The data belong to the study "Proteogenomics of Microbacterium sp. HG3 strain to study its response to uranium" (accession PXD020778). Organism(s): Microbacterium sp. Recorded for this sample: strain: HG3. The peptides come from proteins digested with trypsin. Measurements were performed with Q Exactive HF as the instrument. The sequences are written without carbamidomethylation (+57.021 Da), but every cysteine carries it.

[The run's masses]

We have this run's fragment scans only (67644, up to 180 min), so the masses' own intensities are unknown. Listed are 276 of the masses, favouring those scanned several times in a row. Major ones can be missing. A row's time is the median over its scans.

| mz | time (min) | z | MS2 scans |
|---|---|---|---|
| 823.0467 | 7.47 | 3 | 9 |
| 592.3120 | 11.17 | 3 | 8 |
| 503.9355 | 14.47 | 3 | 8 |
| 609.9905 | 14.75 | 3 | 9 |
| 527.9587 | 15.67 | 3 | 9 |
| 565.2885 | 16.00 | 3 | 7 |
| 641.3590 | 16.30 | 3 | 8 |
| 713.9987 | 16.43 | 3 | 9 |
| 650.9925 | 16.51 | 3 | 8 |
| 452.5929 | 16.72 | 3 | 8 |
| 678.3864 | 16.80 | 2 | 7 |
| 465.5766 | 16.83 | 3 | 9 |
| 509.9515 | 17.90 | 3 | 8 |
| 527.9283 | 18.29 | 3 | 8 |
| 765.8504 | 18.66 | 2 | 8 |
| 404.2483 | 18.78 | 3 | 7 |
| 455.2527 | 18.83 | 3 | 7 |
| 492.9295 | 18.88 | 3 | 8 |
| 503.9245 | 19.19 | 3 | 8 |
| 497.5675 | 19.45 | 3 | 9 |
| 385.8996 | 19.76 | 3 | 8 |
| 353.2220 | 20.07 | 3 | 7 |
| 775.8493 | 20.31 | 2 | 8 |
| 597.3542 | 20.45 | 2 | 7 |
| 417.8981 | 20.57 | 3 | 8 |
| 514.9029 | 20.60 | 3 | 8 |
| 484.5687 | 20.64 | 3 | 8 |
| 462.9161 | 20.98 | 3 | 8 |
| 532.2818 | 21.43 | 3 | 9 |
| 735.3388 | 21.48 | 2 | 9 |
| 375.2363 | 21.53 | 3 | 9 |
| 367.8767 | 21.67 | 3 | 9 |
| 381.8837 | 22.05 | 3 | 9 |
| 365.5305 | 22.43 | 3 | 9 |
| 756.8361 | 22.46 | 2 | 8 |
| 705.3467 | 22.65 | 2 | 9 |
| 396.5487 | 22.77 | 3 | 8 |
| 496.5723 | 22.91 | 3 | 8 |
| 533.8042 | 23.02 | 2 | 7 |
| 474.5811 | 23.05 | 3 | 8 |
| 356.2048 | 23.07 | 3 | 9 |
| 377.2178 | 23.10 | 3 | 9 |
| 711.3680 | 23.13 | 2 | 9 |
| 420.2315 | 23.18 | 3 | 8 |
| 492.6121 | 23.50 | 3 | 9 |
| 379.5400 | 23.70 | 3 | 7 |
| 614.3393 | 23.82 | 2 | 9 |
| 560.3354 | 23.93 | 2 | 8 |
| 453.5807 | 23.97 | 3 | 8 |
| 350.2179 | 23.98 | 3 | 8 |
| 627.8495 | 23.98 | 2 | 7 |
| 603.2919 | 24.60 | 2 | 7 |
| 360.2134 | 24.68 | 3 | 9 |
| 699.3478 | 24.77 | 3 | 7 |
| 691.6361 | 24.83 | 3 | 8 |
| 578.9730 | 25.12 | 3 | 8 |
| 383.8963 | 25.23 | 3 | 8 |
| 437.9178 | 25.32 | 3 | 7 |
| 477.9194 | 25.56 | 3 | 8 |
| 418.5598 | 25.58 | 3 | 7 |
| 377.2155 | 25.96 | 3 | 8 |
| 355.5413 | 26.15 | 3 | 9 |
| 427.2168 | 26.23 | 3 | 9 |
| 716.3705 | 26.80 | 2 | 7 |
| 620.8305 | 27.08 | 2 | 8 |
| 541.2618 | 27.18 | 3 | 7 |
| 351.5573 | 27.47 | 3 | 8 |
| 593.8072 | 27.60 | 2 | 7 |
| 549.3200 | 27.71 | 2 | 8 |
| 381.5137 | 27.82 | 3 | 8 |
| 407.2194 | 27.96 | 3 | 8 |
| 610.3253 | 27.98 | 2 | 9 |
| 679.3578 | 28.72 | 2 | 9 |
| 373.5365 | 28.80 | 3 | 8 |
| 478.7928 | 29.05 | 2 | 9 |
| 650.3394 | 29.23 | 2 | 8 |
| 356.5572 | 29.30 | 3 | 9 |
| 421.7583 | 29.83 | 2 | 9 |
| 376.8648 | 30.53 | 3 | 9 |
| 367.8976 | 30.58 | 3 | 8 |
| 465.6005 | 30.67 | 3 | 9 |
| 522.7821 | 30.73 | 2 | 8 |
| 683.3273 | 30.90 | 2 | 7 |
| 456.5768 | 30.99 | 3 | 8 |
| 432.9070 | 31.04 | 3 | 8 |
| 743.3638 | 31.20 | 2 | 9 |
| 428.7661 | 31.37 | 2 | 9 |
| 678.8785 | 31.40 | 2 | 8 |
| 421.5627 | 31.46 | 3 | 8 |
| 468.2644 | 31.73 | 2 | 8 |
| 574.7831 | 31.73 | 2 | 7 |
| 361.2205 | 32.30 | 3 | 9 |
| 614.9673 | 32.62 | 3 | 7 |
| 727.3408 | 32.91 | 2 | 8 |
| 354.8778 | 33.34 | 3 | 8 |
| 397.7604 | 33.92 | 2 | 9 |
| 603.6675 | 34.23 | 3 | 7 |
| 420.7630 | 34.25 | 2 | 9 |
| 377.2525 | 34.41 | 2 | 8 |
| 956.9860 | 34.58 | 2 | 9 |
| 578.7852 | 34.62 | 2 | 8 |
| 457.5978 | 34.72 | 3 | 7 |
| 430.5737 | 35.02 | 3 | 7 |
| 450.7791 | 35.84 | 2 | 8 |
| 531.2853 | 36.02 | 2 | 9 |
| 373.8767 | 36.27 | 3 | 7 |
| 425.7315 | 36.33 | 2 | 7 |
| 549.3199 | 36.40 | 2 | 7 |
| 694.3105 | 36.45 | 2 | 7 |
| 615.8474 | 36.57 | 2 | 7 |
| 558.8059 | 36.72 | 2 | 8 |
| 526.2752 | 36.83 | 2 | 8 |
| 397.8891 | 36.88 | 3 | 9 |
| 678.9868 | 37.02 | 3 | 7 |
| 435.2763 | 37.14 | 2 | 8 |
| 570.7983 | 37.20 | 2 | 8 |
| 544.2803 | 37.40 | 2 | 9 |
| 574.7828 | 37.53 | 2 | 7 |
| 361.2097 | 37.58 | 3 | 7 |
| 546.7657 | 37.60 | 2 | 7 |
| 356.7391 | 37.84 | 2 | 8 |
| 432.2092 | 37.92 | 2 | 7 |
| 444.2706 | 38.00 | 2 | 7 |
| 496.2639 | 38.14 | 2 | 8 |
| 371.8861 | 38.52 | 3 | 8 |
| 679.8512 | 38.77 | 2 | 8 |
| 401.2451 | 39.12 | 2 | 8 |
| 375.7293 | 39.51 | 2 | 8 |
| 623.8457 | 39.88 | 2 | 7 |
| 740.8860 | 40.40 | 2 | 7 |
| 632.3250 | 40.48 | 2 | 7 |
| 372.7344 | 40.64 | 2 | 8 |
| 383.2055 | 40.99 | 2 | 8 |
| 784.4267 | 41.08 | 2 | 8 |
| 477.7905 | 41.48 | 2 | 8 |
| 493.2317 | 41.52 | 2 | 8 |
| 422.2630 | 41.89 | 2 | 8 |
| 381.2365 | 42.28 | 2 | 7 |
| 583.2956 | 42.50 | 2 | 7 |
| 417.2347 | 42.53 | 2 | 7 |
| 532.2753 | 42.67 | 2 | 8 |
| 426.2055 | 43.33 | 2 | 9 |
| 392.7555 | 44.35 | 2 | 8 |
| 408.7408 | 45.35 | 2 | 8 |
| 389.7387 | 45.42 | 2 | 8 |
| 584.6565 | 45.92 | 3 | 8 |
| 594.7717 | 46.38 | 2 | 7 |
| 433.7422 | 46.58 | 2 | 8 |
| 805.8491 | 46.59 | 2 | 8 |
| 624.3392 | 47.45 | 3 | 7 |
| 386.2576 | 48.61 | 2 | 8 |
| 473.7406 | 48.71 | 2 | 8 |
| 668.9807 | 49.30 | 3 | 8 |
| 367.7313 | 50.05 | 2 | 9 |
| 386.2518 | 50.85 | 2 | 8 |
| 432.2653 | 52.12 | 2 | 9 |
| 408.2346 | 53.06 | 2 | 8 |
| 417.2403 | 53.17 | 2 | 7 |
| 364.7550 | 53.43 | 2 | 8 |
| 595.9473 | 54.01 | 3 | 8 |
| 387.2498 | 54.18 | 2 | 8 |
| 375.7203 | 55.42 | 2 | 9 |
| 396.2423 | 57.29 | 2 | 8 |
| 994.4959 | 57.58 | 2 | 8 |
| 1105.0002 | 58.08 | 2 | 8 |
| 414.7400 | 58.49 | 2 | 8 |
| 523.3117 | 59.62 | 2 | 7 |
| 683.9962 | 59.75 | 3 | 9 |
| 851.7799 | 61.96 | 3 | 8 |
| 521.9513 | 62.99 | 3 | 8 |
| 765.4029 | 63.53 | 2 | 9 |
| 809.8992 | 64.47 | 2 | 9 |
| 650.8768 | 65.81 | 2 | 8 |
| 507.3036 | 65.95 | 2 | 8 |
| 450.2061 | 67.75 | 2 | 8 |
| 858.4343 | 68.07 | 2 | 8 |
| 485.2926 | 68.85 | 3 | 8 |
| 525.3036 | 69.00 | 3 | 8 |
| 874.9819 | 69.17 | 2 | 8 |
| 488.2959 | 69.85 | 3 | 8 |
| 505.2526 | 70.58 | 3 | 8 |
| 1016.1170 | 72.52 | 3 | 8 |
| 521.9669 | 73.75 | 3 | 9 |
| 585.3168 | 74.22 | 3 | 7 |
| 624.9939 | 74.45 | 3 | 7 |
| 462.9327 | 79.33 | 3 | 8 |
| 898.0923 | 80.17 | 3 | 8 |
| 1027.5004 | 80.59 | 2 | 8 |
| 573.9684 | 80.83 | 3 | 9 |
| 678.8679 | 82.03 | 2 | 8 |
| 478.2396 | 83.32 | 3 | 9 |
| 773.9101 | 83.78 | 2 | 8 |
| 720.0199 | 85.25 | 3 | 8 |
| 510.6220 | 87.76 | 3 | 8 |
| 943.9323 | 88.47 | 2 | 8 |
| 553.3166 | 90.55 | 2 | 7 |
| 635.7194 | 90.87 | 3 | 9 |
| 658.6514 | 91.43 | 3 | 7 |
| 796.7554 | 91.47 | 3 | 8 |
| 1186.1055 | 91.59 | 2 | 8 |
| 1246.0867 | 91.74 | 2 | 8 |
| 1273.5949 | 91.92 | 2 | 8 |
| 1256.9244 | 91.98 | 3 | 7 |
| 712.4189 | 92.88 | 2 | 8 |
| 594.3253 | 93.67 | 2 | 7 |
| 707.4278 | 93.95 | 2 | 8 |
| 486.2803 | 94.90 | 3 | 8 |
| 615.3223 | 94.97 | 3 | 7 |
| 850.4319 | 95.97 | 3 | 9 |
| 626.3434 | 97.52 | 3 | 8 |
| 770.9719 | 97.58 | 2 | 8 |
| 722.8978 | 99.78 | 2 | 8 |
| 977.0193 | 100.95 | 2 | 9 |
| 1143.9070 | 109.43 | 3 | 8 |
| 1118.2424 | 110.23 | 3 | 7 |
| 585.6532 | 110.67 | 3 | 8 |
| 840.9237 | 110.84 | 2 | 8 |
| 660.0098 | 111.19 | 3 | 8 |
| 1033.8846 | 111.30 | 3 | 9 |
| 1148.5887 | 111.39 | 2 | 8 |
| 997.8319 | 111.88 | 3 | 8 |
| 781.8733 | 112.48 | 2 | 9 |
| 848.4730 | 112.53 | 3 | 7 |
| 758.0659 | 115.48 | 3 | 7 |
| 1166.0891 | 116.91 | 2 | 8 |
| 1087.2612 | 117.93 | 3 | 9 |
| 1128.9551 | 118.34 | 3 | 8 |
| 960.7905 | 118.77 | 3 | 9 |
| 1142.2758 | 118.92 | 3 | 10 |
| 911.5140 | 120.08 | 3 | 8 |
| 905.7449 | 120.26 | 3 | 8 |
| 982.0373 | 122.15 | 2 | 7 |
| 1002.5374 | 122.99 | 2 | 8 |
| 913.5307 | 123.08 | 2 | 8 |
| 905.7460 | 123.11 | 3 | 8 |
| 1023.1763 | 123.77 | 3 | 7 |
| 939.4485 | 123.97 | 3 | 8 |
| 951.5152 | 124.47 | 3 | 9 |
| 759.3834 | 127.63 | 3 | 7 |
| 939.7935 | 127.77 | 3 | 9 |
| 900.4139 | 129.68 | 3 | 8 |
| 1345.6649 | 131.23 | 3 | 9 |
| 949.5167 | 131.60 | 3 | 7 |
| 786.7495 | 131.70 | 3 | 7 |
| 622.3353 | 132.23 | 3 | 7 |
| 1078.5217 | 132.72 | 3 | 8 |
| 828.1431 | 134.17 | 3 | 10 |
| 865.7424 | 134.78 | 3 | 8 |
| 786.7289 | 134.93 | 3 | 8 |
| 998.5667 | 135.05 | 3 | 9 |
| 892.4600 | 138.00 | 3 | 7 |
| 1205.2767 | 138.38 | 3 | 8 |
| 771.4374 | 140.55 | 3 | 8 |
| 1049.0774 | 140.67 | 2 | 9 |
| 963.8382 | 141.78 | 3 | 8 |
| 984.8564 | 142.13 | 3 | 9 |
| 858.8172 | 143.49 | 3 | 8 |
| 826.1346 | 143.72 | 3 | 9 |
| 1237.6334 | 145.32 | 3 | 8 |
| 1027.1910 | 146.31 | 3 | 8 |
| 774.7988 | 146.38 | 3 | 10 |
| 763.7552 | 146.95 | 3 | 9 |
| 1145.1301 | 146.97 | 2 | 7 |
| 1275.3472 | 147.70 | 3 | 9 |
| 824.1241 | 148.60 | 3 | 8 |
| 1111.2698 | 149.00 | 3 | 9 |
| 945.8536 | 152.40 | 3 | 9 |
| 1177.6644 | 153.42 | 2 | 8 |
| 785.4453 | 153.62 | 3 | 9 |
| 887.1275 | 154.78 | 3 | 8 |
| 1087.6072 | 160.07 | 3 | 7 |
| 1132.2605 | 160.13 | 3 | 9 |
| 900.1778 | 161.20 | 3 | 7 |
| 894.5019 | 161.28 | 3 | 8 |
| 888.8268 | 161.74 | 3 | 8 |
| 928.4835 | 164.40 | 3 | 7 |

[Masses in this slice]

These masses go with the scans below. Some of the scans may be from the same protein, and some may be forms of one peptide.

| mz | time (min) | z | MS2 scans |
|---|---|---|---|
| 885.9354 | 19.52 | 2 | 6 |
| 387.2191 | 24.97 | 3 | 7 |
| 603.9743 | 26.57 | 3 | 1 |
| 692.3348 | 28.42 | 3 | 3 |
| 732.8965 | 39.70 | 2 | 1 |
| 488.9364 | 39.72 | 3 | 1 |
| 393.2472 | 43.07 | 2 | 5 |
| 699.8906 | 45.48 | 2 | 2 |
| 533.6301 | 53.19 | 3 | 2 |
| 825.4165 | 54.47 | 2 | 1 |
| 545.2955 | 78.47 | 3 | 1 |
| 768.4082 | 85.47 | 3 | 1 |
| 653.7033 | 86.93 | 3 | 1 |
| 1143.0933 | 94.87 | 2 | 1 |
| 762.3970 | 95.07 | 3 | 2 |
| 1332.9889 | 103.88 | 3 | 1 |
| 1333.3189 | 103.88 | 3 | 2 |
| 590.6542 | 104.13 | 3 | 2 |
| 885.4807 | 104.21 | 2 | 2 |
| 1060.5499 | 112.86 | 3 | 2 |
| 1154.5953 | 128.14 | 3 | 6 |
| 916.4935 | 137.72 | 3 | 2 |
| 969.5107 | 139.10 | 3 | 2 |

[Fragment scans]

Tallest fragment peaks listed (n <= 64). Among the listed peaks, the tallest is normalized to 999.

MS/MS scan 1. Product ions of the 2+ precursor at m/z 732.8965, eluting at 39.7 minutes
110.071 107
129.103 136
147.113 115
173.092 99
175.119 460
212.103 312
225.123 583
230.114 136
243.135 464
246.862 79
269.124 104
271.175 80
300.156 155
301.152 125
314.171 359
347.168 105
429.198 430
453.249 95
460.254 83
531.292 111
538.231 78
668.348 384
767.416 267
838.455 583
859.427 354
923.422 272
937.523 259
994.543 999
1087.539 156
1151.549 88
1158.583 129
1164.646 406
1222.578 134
Annotation: 994.543 y10; 838.455 y8; 175.119 y1; 1164.646 y12; 668.348 y6; 212.103 b3-H2O; 767.416 y7; 937.523 y9; 230.114 b3; 301.152 b4; 531.292 y5; 110.071 imm. H; 347.168 y3; 173.092 b2; 453.249 b6-H2O; 460.254 y4
Peptide candidates: {"ATGAGLGVAVHAIGDR": "confident, 99%"}
Source protein: Amidohydrolase family protein (F6W70_07970, A0AAD3X5D4, Microbacterium maritypicum)

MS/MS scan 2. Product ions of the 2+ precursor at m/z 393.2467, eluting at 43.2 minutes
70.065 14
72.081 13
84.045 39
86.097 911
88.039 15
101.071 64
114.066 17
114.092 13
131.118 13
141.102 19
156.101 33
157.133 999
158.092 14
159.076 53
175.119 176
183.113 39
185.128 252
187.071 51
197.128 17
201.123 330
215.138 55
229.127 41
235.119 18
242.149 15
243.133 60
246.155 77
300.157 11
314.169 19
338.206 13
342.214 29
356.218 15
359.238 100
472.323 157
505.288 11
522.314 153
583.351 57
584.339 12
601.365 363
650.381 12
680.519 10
Annotation: 157.133 a2; 86.097 imm. L/I; 601.365 y5; 185.128 b2; 175.119 y1; 472.323 y4; 359.238 y3; 246.155 y2; 243.133 internal IE; 583.351 y5-H2O; 215.138 internal IE-CO; 229.127 y2-NH3; 84.045 imm. E-H2O; 342.214 y3-NH3; 314.169 b3; 356.218 internal IEL; 158.092 y1-NH3; 338.206 internal IEL-H2O; 584.339 y5-NH3
Peptide candidates: {"AIELLAR": "probable, 85%"}
Source protein: Sugar ABC transporter ATP-binding protein (gguA, A0ACD4BAS7, Microbacterium maritypicum)

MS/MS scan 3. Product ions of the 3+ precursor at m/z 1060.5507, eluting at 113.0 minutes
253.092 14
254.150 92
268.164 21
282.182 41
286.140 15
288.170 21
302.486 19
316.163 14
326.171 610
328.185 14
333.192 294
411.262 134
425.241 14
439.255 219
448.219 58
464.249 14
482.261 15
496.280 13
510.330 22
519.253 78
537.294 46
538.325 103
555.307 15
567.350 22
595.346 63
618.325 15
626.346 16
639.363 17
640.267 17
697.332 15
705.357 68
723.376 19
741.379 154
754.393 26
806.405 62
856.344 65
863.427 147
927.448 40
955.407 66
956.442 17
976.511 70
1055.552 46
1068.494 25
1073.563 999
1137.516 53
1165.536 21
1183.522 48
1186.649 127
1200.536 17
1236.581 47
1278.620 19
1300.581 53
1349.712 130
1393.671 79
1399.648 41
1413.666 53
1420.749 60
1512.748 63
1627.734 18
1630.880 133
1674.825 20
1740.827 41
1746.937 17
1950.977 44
Annotation: 1073.563 y10; 326.171 internal PID; 333.192 y2; 439.255 internal PIDI; 863.427 y8; 1630.880 y15; 1349.712 y12; 1186.649 y11; 538.325 internal PIDIV; 254.150 b3; 519.253 y4; 976.511 y9; 705.357 y6; 595.346 b6; 806.405 y7; 1420.749 y13; 448.219 y3; 1055.552 y10-H2O; 282.182 internal PLA; 567.350 a6; 268.164 internal PLG; 618.325 y5; 286.140 internal VAD; 482.261 b5; 425.241 internal VPID; 464.249 b5-H2O; 316.163 y2-NH3; 328.185 internal DIV; 253.092 internal HD
Peptide candidates: {"GVPIDIVTDQTSAHDPLAYLPLGTSVADWK": "confident, 99%"}

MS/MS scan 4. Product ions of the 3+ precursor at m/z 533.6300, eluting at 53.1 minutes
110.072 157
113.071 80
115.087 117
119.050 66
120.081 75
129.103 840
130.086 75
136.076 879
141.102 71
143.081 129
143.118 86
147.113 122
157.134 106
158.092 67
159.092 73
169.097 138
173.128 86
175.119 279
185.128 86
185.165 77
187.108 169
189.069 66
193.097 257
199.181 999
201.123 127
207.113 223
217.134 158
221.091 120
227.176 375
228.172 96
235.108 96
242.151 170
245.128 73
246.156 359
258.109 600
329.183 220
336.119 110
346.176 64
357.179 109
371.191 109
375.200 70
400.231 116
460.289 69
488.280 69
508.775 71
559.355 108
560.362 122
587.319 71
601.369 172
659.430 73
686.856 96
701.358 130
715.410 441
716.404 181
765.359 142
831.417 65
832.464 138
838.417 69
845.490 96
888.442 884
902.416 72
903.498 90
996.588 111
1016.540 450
Annotation: 199.181 a2; 888.442 y8; 258.109 internal AAD; 1016.540 y9; 227.176 b2; 246.156 y2; 175.119 y1; 716.404 y6; 601.369 y5; 371.191 internal LAAD; 357.179 internal AADV; 686.856 y13(2+); 508.775 y9(2+); 375.200 y3; 488.280 y4; 158.092 y1-NH3; 831.417 y7
Peptide candidates: {"ILAADVKGDDLLEAR": "confident, 99%"}

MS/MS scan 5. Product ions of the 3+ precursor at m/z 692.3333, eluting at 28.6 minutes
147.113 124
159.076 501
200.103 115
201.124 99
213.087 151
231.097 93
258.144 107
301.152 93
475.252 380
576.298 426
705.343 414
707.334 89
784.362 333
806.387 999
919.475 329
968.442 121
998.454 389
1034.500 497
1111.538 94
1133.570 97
Annotation: 806.387 y7; 159.076 b2; 1034.500 y9; 576.298 y5; 705.343 y6; 475.252 y4; 919.475 y8; 213.087 internal PD; 147.113 y1; 200.103 internal AQ; 258.144 y2-H2O; 1133.570 y10; 301.152 internal TAQ; 231.097 internal TE
Peptide candidates: {"ASPDDRTAQVDLTETAQEK": "confident, 99%"}

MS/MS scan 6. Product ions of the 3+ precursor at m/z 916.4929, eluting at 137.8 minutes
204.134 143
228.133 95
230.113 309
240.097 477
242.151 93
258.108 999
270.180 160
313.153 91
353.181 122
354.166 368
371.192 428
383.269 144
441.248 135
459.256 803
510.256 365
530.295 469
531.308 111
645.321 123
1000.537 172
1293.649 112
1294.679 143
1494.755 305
Annotation: 258.108 b2; 459.256 y5; 240.097 b2-H2O; 530.295 y6; 371.192 b3; 354.166 b3-NH3; 510.256 b5-NH3; 230.113 a2; 1000.537 y10; 270.180 internal IVG; 383.269 internal IVGL; 204.134 y2; 441.248 y5-H2O; 645.321 y7; 353.181 b3-H2O; 313.153 internal PGTG
Peptide candidates: {"QEIVGLVLASMLAEGHVLLEDAPGTGK": "probable, 90%"}
Source protein: MoxR-like ATPase (MLI01_16150, A0A4Y4B8H6, Microbacterium maritypicum)

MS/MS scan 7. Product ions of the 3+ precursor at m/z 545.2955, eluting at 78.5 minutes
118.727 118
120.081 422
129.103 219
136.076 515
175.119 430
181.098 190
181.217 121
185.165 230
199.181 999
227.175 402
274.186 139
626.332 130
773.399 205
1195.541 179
Annotation: 199.181 a2; 136.076 imm. Y; 175.119 y1; 120.081 imm. F; 227.175 b2; 773.399 y6; 1195.541 y10; 626.332 y5
Peptide candidates: {"LLLVDGSYFSLNHR": "probable, 90%"}
Source protein: DNA helicase (MLI01_19020, A0A4Y4BA58, Microbacterium maritypicum)

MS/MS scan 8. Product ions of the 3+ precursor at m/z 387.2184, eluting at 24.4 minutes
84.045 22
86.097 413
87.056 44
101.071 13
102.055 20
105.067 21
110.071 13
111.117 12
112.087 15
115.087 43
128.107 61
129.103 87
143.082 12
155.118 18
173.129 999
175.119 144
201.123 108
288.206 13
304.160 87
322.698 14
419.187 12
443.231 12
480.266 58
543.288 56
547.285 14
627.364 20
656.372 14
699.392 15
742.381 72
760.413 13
Annotation: 173.129 a2; 86.097 imm. L/I; 175.119 y1; 201.123 b2; 304.160 y2; 742.381 y6-NH3; 480.266 y8(2+); 84.045 imm. E-H2O; 102.055 imm. E; 112.087 imm. R-NH3; 322.698 y5(2+); 443.231 y3-NH3
Peptide candidates: {"SITVDAIRER": "probable, 90%"}

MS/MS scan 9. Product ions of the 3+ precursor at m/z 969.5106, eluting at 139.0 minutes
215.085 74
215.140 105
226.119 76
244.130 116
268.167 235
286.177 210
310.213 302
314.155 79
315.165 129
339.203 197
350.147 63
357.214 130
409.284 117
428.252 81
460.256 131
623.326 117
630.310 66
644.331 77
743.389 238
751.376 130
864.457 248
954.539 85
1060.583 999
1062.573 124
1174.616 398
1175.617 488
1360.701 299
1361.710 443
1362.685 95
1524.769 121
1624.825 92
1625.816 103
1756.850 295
Annotation: 1060.583 y9; 1175.617 y10 isotope; 1361.710 y24(2+); 1174.616 y10; 310.213 internal PVL; 1360.701 y11; 864.457 y7; 743.389 b8; 268.167 b3-H2O; 286.177 b3; 339.203 b4-H2O; 460.256 y4; 751.376 y6; 357.214 b4; 623.326 y5; 409.284 internal VPVL; 244.130 internal TAA; 215.140 internal IT; 1625.816 y13 isotope; 1624.825 y13; 428.252 b5; 644.331 b7; 226.119 internal TAA-H2O
Peptide candidates: {"AITAATDVPVLVMTYWNPVLQYGIDR": "confident, 99%"}

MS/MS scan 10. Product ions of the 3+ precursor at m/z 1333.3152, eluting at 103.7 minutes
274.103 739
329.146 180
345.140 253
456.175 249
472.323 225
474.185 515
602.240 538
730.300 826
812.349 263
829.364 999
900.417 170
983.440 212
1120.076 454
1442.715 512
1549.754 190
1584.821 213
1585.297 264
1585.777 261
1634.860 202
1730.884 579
Annotation: 829.364 b8; 730.300 b7; 274.103 b3; 1730.884 y15; 602.240 b6; 474.185 b5; 1442.715 y26(2+); 1585.297 y29(2+); 812.349 b8-NH3; 345.140 b4; 456.175 b5-H2O; 472.323 y4; 983.440 b10-H2O; 1549.754 y28(2+); 329.146 internal AEQ; 900.417 b9
Peptide candidates: {"ASDAEQQVATLTSELVDAPQ(+0.98)PDGEEAPSRQQFEAILR": "unlikely, 20%", "ASDAEQQVATLTSELVDAPQPDGEEAPSRQ(+0.98)QFEAILR": "unlikely, 15%", "ASDAEQQVATLTSELVDAPQPDGEEAPSRQQ(+0.98)FEAILR": "unlikely, 15%"}

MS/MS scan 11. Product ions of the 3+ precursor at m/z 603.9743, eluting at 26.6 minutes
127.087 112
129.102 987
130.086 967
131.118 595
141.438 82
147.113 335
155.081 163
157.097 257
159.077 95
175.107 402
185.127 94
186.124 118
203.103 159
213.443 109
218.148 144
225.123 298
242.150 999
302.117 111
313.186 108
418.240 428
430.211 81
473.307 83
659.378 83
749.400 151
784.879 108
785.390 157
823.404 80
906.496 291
Annotation: 242.150 b2; 418.240 y4; 225.123 b2-NH3; 784.879 y15(2+); 313.186 b3
Peptide candidates: {"IQAPEGEGREIPDAATR": "possible, 60%"}

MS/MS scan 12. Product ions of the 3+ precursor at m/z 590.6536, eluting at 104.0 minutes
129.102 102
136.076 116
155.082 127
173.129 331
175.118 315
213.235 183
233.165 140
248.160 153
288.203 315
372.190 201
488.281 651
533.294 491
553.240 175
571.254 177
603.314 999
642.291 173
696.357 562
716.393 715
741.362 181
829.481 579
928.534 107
Annotation: 603.314 y5; 716.393 y6; 488.281 y4; 829.481 y7; 173.129 a2; 288.203 y2; 175.118 y1; 571.254 internal PGMLGD; 155.082 internal PG; 928.534 y8
Peptide candidates: {"LSPGMLGDAVLLDAELR": "probable, 90%"}

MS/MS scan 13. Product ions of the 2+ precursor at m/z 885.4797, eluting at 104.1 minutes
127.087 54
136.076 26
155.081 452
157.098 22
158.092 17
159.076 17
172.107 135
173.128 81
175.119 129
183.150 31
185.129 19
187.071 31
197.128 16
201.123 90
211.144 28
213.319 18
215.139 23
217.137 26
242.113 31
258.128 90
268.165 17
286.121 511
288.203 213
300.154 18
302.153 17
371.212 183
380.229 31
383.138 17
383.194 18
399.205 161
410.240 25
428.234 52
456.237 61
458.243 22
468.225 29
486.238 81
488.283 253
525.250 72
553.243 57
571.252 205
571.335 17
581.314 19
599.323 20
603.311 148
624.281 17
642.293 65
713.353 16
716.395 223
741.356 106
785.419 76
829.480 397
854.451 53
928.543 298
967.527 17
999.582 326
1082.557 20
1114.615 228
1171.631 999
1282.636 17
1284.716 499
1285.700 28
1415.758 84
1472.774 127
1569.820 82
The same neutral mass as scan 12, in a different charge state and at about the same time. The peaks in common include that scan's y1, y2, y4, y5, y6, y7 and y8.
Annotation: 1171.631 y11; 286.121 internal PGM; 1284.716 y12; 155.081 internal PG; 829.480 y7; 999.582 y9; 928.543 y8; 488.283 y4; 1114.615 y10; 716.395 y6; 288.203 y2; 571.252 internal PGMLGD; 399.205 internal PGML; 603.311 y5; 175.119 y1; 1472.774 y14; 201.123 b2; 1415.758 y13; 1569.820 y15; 486.238 b5; 173.128 a2; 785.419 y15(2+); 127.087 internal PG-CO; 187.071 internal DA; 242.113 internal SPG; 468.225 b5-H2O; 458.243 a5; 599.323 b6; 581.314 b6-H2O; 300.154 internal LDA; 159.076 internal DA-CO; 302.153 internal GML; 158.092 y1-NH3
Peptide candidates: {"LSPGMLGDAVLLDAELR": "confident, 99%"}

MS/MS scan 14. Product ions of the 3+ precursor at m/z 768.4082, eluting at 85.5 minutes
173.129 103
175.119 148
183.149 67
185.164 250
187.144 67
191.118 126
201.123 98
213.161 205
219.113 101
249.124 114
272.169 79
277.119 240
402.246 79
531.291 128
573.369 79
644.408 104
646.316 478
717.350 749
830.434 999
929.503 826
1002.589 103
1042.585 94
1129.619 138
Annotation: 830.434 y7; 929.503 y8; 717.350 y6; 646.316 y5; 185.164 internal IV-CO; 277.119 b2; 213.161 internal IV; 175.119 y1; 1129.619 y10; 531.291 y4; 191.118 internal FA-CO; 249.124 a2; 173.129 internal SI-CO; 219.113 internal FA; 201.123 internal SI; 1042.585 y9; 402.246 y3
Peptide candidates: {"FEFHKGPIFASIVLADEINR": "confident, 99%"}
Source protein: MoxR-like ATPase (MLI01_16150, A0A4Y4B8H6, Microbacterium maritypicum)

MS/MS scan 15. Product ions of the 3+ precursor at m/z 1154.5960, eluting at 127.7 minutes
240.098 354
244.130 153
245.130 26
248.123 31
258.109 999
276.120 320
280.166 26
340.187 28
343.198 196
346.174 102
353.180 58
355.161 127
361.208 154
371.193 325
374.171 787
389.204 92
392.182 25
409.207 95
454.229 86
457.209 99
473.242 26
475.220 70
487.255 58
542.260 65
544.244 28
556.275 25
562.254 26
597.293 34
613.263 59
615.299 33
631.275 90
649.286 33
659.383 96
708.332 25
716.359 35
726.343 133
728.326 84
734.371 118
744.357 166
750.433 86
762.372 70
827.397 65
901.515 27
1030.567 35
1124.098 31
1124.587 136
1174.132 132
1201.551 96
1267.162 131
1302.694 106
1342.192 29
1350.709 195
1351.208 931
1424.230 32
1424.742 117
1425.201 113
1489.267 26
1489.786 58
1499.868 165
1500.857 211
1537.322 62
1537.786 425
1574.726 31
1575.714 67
Annotation: 258.109 b3-H2O; 374.171 internal PEF; 371.193 b4-H2O; 276.120 b3; 343.198 internal AVAT; 1350.709 y26(2+); 744.357 b7-H2O; 1499.868 y14; 361.208 a4; 244.130 internal ATA; 355.161 internal PAGE; 734.371 a7; 659.383 y7; 389.204 b4; 454.229 internal PAGEV; 750.433 y14(2+); 762.372 b7; 542.260 internal PEFPA; 487.255 internal LPEF; 597.293 b6-H2O; 615.299 b6; 248.123 a3; 1124.098 y21(2+); 1342.192 y26-NH3(2+); 340.187 internal LPE; 901.515 y9
Peptide candidates: {"TSSLPEFPAGEVSTTETIDLVTERLEAAVATAR": "probable, 90%"}

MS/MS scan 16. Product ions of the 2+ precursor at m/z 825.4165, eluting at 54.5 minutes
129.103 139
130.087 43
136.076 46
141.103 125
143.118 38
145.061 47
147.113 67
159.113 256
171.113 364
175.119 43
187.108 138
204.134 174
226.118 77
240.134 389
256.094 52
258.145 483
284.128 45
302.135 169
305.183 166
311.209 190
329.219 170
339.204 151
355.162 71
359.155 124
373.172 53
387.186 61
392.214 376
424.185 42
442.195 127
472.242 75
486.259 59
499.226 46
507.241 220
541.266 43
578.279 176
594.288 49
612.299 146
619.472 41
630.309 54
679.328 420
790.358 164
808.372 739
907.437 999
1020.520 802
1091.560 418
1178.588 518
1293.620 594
Annotation: 907.437 y9; 1020.520 y10; 808.372 y8; 1293.620 y13; 1178.588 y12; 258.145 b3; 679.328 y7; 1091.560 y11; 240.134 b3-H2O; 392.214 y4; 171.113 b2; 507.241 y5; 578.279 y6; 204.134 y2; 302.135 internal SVD; 305.183 y3; 790.358 y8-H2O; 339.204 b4-H2O; 612.299 b7-H2O; 129.103 y1-H2O; 187.108 y2-NH3; 359.155 internal GSVD; 472.242 b5; 147.113 y1; 387.186 internal DSAL; 630.309 b7; 373.172 internal VDSA; 145.061 internal GS; 130.087 y1-NH3; 541.266 b6-H2O; 143.118 a2
Peptide candidates: {"LGSVDSALVETADSTGK": "confident, 99%"}

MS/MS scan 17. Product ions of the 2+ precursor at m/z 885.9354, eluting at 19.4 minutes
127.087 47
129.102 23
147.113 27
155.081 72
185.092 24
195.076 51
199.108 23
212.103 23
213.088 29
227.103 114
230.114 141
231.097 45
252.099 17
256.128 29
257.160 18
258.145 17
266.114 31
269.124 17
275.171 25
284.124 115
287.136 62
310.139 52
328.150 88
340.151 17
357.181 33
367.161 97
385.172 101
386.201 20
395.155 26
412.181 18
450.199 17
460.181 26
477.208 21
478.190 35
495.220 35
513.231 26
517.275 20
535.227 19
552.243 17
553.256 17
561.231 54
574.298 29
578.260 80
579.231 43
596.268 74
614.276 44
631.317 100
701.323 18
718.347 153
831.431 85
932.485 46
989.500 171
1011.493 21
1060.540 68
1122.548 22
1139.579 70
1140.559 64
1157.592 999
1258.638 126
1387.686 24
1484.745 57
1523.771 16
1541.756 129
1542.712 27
Annotation: 1157.592 y12; 989.500 y10; 718.347 y7; 230.114 b2; 1541.756 y16; 1258.638 y13; 284.124 internal GPE; 227.103 internal PE; 385.172 internal GPET; 631.317 y6; 367.161 b4-NH3; 328.150 internal PET; 831.431 y8; 596.268 b6-H2O; 155.081 internal GP; 1139.579 y12-H2O; 1060.540 y11; 1140.559 b12; 287.136 b3; 1484.745 y15; 310.139 internal PET-H2O; 127.087 internal GP-CO; 932.485 y9; 231.097 internal ET; 614.276 b6; 495.220 b5-H2O; 266.114 internal GPE-H2O; 574.298 y5; 213.088 b2-NH3; 147.113 y1; 513.231 b5; 275.171 y2; 1387.686 y14; 212.103 b2-H2O; 199.108 internal TP; 129.102 y1-H2O; 1122.548 b12-H2O; 517.275 y4; 386.201 y3-NH3; 257.160 y2-H2O; 412.181 internal QGPE; 701.323 y7-NH3; 269.124 b3-H2O; 258.145 y2-NH3
Peptide candidates: {"TQGPETPAGTLSGGNQQK": "confident, 99%"}

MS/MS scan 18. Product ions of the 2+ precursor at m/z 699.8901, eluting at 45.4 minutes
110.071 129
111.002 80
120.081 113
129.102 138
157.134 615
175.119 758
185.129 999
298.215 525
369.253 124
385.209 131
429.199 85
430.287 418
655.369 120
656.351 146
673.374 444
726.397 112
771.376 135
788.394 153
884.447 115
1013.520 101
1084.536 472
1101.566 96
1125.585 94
Annotation: 185.129 b2; 175.119 y1; 157.134 a2; 298.215 b3; 1084.536 y10-NH3; 673.374 y6; 430.287 y3; 788.394 y7; 656.351 y6-NH3; 771.376 y7-NH3; 369.253 b4; 655.369 y6-H2O; 884.447 y8-NH3; 726.397 b7; 1013.520 y9-NH3; 1101.566 y10; 1125.585 b11; 429.199 internal AELD
Peptide candidates: {"ALIAELDAGDRVR": "confident, 99%"}

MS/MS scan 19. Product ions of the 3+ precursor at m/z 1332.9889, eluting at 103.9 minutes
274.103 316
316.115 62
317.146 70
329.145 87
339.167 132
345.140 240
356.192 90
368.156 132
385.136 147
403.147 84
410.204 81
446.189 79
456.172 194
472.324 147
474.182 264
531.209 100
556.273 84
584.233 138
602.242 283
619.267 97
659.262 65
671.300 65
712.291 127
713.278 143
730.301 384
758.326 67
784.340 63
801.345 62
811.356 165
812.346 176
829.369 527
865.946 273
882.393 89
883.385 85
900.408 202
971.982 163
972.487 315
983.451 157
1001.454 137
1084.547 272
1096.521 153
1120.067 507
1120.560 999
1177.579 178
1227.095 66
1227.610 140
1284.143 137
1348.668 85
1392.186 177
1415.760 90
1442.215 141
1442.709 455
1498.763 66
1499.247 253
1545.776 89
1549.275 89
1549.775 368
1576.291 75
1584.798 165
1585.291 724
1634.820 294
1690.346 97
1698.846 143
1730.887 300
Annotation: 1120.560 y20(2+) isotope; 829.369 b8; 1120.067 y20(2+); 1442.709 y26(2+) isotope; 730.301 b7; 274.103 b3; 972.487 y17(2+) isotope; 1730.887 y15; 602.242 b6; 865.946 y15(2+); 1084.547 y19(2+); 474.182 b5; 345.140 b4; 900.408 b9; 456.172 b5-H2O; 1177.579 y21(2+); 812.346 b8-NH3; 811.356 b8-H2O; 1584.798 y29(2+); 971.982 y17(2+); 983.451 b10-H2O; 1096.521 b11-H2O; 472.324 y4; 713.278 b7-NH3; 1442.215 y26(2+); 584.233 b6-H2O; 1001.454 b10; 712.291 b7-H2O; 1415.760 y12; 356.192 internal QQV; 1549.275 y28(2+); 882.393 b9-H2O; 329.145 internal AEQ; 883.385 b9-NH3; 403.147 internal SDAE; 446.189 a5; 1576.291 y29-NH3(2+); 317.146 a4; 1227.095 y22(2+); 1498.763 y27(2+); 316.115 internal DAE
Peptide candidates: {"ASDAEQQVATLTSELVDAPQPDGEEAPSRQQFEAILR": "probable, 90%"}

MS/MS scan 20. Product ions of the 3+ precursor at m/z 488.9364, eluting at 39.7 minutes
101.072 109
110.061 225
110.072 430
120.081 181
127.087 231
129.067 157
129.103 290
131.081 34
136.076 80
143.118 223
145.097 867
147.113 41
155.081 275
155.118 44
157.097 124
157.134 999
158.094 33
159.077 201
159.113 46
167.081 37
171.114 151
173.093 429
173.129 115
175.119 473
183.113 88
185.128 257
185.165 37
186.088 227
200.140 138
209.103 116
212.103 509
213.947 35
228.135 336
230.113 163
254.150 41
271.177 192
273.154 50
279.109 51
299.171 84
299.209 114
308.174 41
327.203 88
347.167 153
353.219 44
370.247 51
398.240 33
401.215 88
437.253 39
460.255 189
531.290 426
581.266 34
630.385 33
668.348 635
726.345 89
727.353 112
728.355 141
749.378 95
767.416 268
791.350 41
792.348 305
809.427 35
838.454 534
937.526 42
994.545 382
Same neutral mass as scan 1, in a different charge state and at about the same time. Recurring here: that scan's y3, y4, y5, y6, y7, y8, y9 and y10.
Annotation: 157.134 internal AI-CO; 145.097 a2; 668.348 y6; 838.454 y8; 212.103 b3-H2O; 175.119 y1; 110.072 imm. H; 173.093 b2; 531.290 y5; 994.545 y10; 228.135 internal GLG; 129.103 internal GV-CO; 155.081 b2-H2O; 767.416 y7; 185.128 internal AI; 186.088 internal GAG; 143.118 internal GL-CO; 159.077 internal TG; 460.255 y4; 230.113 b3; 129.067 internal GA; 347.167 y3; 171.114 internal GL; 157.097 internal GV; 209.103 internal HA; 101.072 internal GA-CO; 327.203 internal GLGV; 299.171 internal GAGL; 937.526 y9; 308.174 internal AVH; 131.081 internal TG-CO; 158.094 y1-NH3
Peptide candidates: {"ATGAGLGVAVHAIGDR": "confident, 99%"}
Source protein: Amidohydrolase family protein (F6W70_07970, A0AAD3X5D4, Microbacterium maritypicum)

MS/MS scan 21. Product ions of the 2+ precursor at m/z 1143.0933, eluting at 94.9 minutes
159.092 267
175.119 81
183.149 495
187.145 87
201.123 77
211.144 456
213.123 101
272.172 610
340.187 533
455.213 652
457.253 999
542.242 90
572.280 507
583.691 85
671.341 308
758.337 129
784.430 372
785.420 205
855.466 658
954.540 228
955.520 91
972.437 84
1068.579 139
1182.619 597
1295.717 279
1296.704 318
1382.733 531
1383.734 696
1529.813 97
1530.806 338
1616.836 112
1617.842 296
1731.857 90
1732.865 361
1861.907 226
Annotation: 457.253 y4; 1383.734 y13 isotope; 855.466 y8; 455.213 internal PLED; 272.172 y2; 1182.619 y11; 340.187 internal PLE; 1382.733 y13; 572.280 y5; 183.149 internal PL-CO; 211.144 internal PL; 784.430 y7; 671.341 y6; 1295.717 y12; 954.540 y9; 1068.579 y10; 1616.836 y15; 1529.813 y14; 542.242 internal PLEDS; 1731.857 y16; 187.145 a2; 175.119 y1; 201.123 internal SI
Peptide candidates: {"LTPLEDSFSINNVALVDGQPR": "confident, 99%"}

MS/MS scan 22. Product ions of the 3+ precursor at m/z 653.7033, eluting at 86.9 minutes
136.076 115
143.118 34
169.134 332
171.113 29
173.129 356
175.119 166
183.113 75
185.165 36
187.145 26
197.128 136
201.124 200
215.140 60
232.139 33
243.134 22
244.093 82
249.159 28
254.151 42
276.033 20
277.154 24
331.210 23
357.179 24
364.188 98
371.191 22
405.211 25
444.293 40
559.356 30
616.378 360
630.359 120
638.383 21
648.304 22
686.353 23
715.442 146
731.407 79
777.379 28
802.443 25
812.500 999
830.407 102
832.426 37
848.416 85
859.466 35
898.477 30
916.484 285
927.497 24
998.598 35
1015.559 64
Annotation: 812.500 y8; 616.378 y6; 173.129 a2; 169.134 internal VP-CO; 201.124 b2; 175.119 y1; 715.442 y7; 197.128 internal VP; 136.076 imm. Y; 830.407 b8-H2O; 364.188 b3; 848.416 b8; 244.093 internal QD; 183.113 b2-H2O; 215.140 internal TL; 254.151 internal PVG; 998.598 y10; 559.356 y5; 249.159 internal YL-CO; 777.379 b7; 187.145 internal TL-CO; 405.211 internal YLQ; 277.154 internal YL; 357.179 internal LQD
Peptide candidates: {"TVYLQDGALSVPVGATLVR": "confident, 99%"}

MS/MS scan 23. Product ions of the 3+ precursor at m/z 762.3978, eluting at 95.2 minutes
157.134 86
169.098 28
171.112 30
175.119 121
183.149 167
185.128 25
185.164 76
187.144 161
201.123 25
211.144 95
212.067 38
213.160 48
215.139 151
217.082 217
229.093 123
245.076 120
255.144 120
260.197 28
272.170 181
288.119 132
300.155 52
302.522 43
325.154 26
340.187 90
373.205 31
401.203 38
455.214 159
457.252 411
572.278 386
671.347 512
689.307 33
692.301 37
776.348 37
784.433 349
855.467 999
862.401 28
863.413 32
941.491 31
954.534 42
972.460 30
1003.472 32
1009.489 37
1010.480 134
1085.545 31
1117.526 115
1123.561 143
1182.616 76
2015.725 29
The same neutral mass as scan 21, at another charge and at about the same time. The peaks in common include that scan's y2, y4, y5, y6, y7, y8, y9 and y11.
Annotation: 855.467 y8; 671.347 y6; 457.252 y4; 572.278 y5; 784.433 y7; 217.082 internal ED-CO; 272.170 y2; 183.149 internal PL-CO; 187.144 a2; 455.214 internal PLED; 215.139 b2; 229.093 internal NN; 175.119 y1; 245.076 internal ED; 255.144 y2-NH3; 211.144 internal PL; 340.187 internal PLE; 157.134 internal AL-CO; 1182.616 y11; 185.164 internal LV-CO; 213.160 internal LV; 954.534 y9; 1085.545 b10-H2O; 171.112 internal VA; 972.460 b9-H2O; 185.128 internal AL; 201.123 internal SI
Peptide candidates: {"LTPLEDSFSINNVALVDGQPR": "confident, 99%"}

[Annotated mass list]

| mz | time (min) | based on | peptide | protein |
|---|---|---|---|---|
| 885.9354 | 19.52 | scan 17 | TQGPETPAGTLSGGNQQK | - |
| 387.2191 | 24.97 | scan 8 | SITVDAIRER | - |
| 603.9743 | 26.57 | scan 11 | IQAPEGEGREIPDAATR (uncertain) | - |
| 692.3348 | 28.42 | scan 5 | ASPDDRTAQVDLTETAQEK | - |
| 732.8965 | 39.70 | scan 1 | ATGAGLGVAVHAIGDR | Amidohydrolase family protein (A0AAD3X5D4) |
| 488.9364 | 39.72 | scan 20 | ATGAGLGVAVHAIGDR | Amidohydrolase family protein (A0AAD3X5D4) |
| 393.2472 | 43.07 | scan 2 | AIELLAR | gguA |
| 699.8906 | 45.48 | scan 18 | ALIAELDAGDRVR | - |
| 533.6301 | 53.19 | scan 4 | ILAADVKGDDLLEAR | - |
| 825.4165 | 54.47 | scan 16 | LGSVDSALVETADSTGK | - |
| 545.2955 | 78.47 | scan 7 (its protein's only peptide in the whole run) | LLLVDGSYFSLNHR | DNA helicase (A0A4Y4BA58) (rests on one peptide) |
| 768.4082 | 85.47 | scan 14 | FEFHKGPIFASIVLADEINR | MoxR-like ATPase (A0A4Y4B8H6) |
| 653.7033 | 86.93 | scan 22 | TVYLQDGALSVPVGATLVR | - |
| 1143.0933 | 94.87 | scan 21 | LTPLEDSFSINNVALVDGQPR | - |
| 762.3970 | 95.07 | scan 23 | LTPLEDSFSINNVALVDGQPR | - |
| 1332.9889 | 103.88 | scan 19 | ASDAEQQVATLTSELVDAPQPDGEEAPSRQQFEAILR | - |
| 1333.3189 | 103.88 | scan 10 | ASDAEQQVATLTSELVDAPQ(+0.98)PDGEEAPSRQQFEAILR (only a guess) | - |
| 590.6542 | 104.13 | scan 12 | LSPGMLGDAVLLDAELR | - |
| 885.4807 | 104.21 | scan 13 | LSPGMLGDAVLLDAELR | - |
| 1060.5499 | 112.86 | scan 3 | GVPIDIVTDQTSAHDPLAYLPLGTSVADWK | - |
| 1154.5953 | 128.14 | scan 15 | TSSLPEFPAGEVSTTETIDLVTERLEAAVATAR | - |
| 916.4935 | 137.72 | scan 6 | QEIVGLVLASMLAEGHVLLEDAPGTGK | MoxR-like ATPase (A0A4Y4B8H6) |
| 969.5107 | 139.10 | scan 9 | AITAATDVPVLVMTYWNPVLQYGIDR | - |

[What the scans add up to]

- Scans 6 and 14: 2 peptides of MoxR-like ATPase (MLI01_16150, A0A4Y4B8H6, Microbacterium maritypicum). These scans cover residues 30-56 and 98-117 of its 323 residues.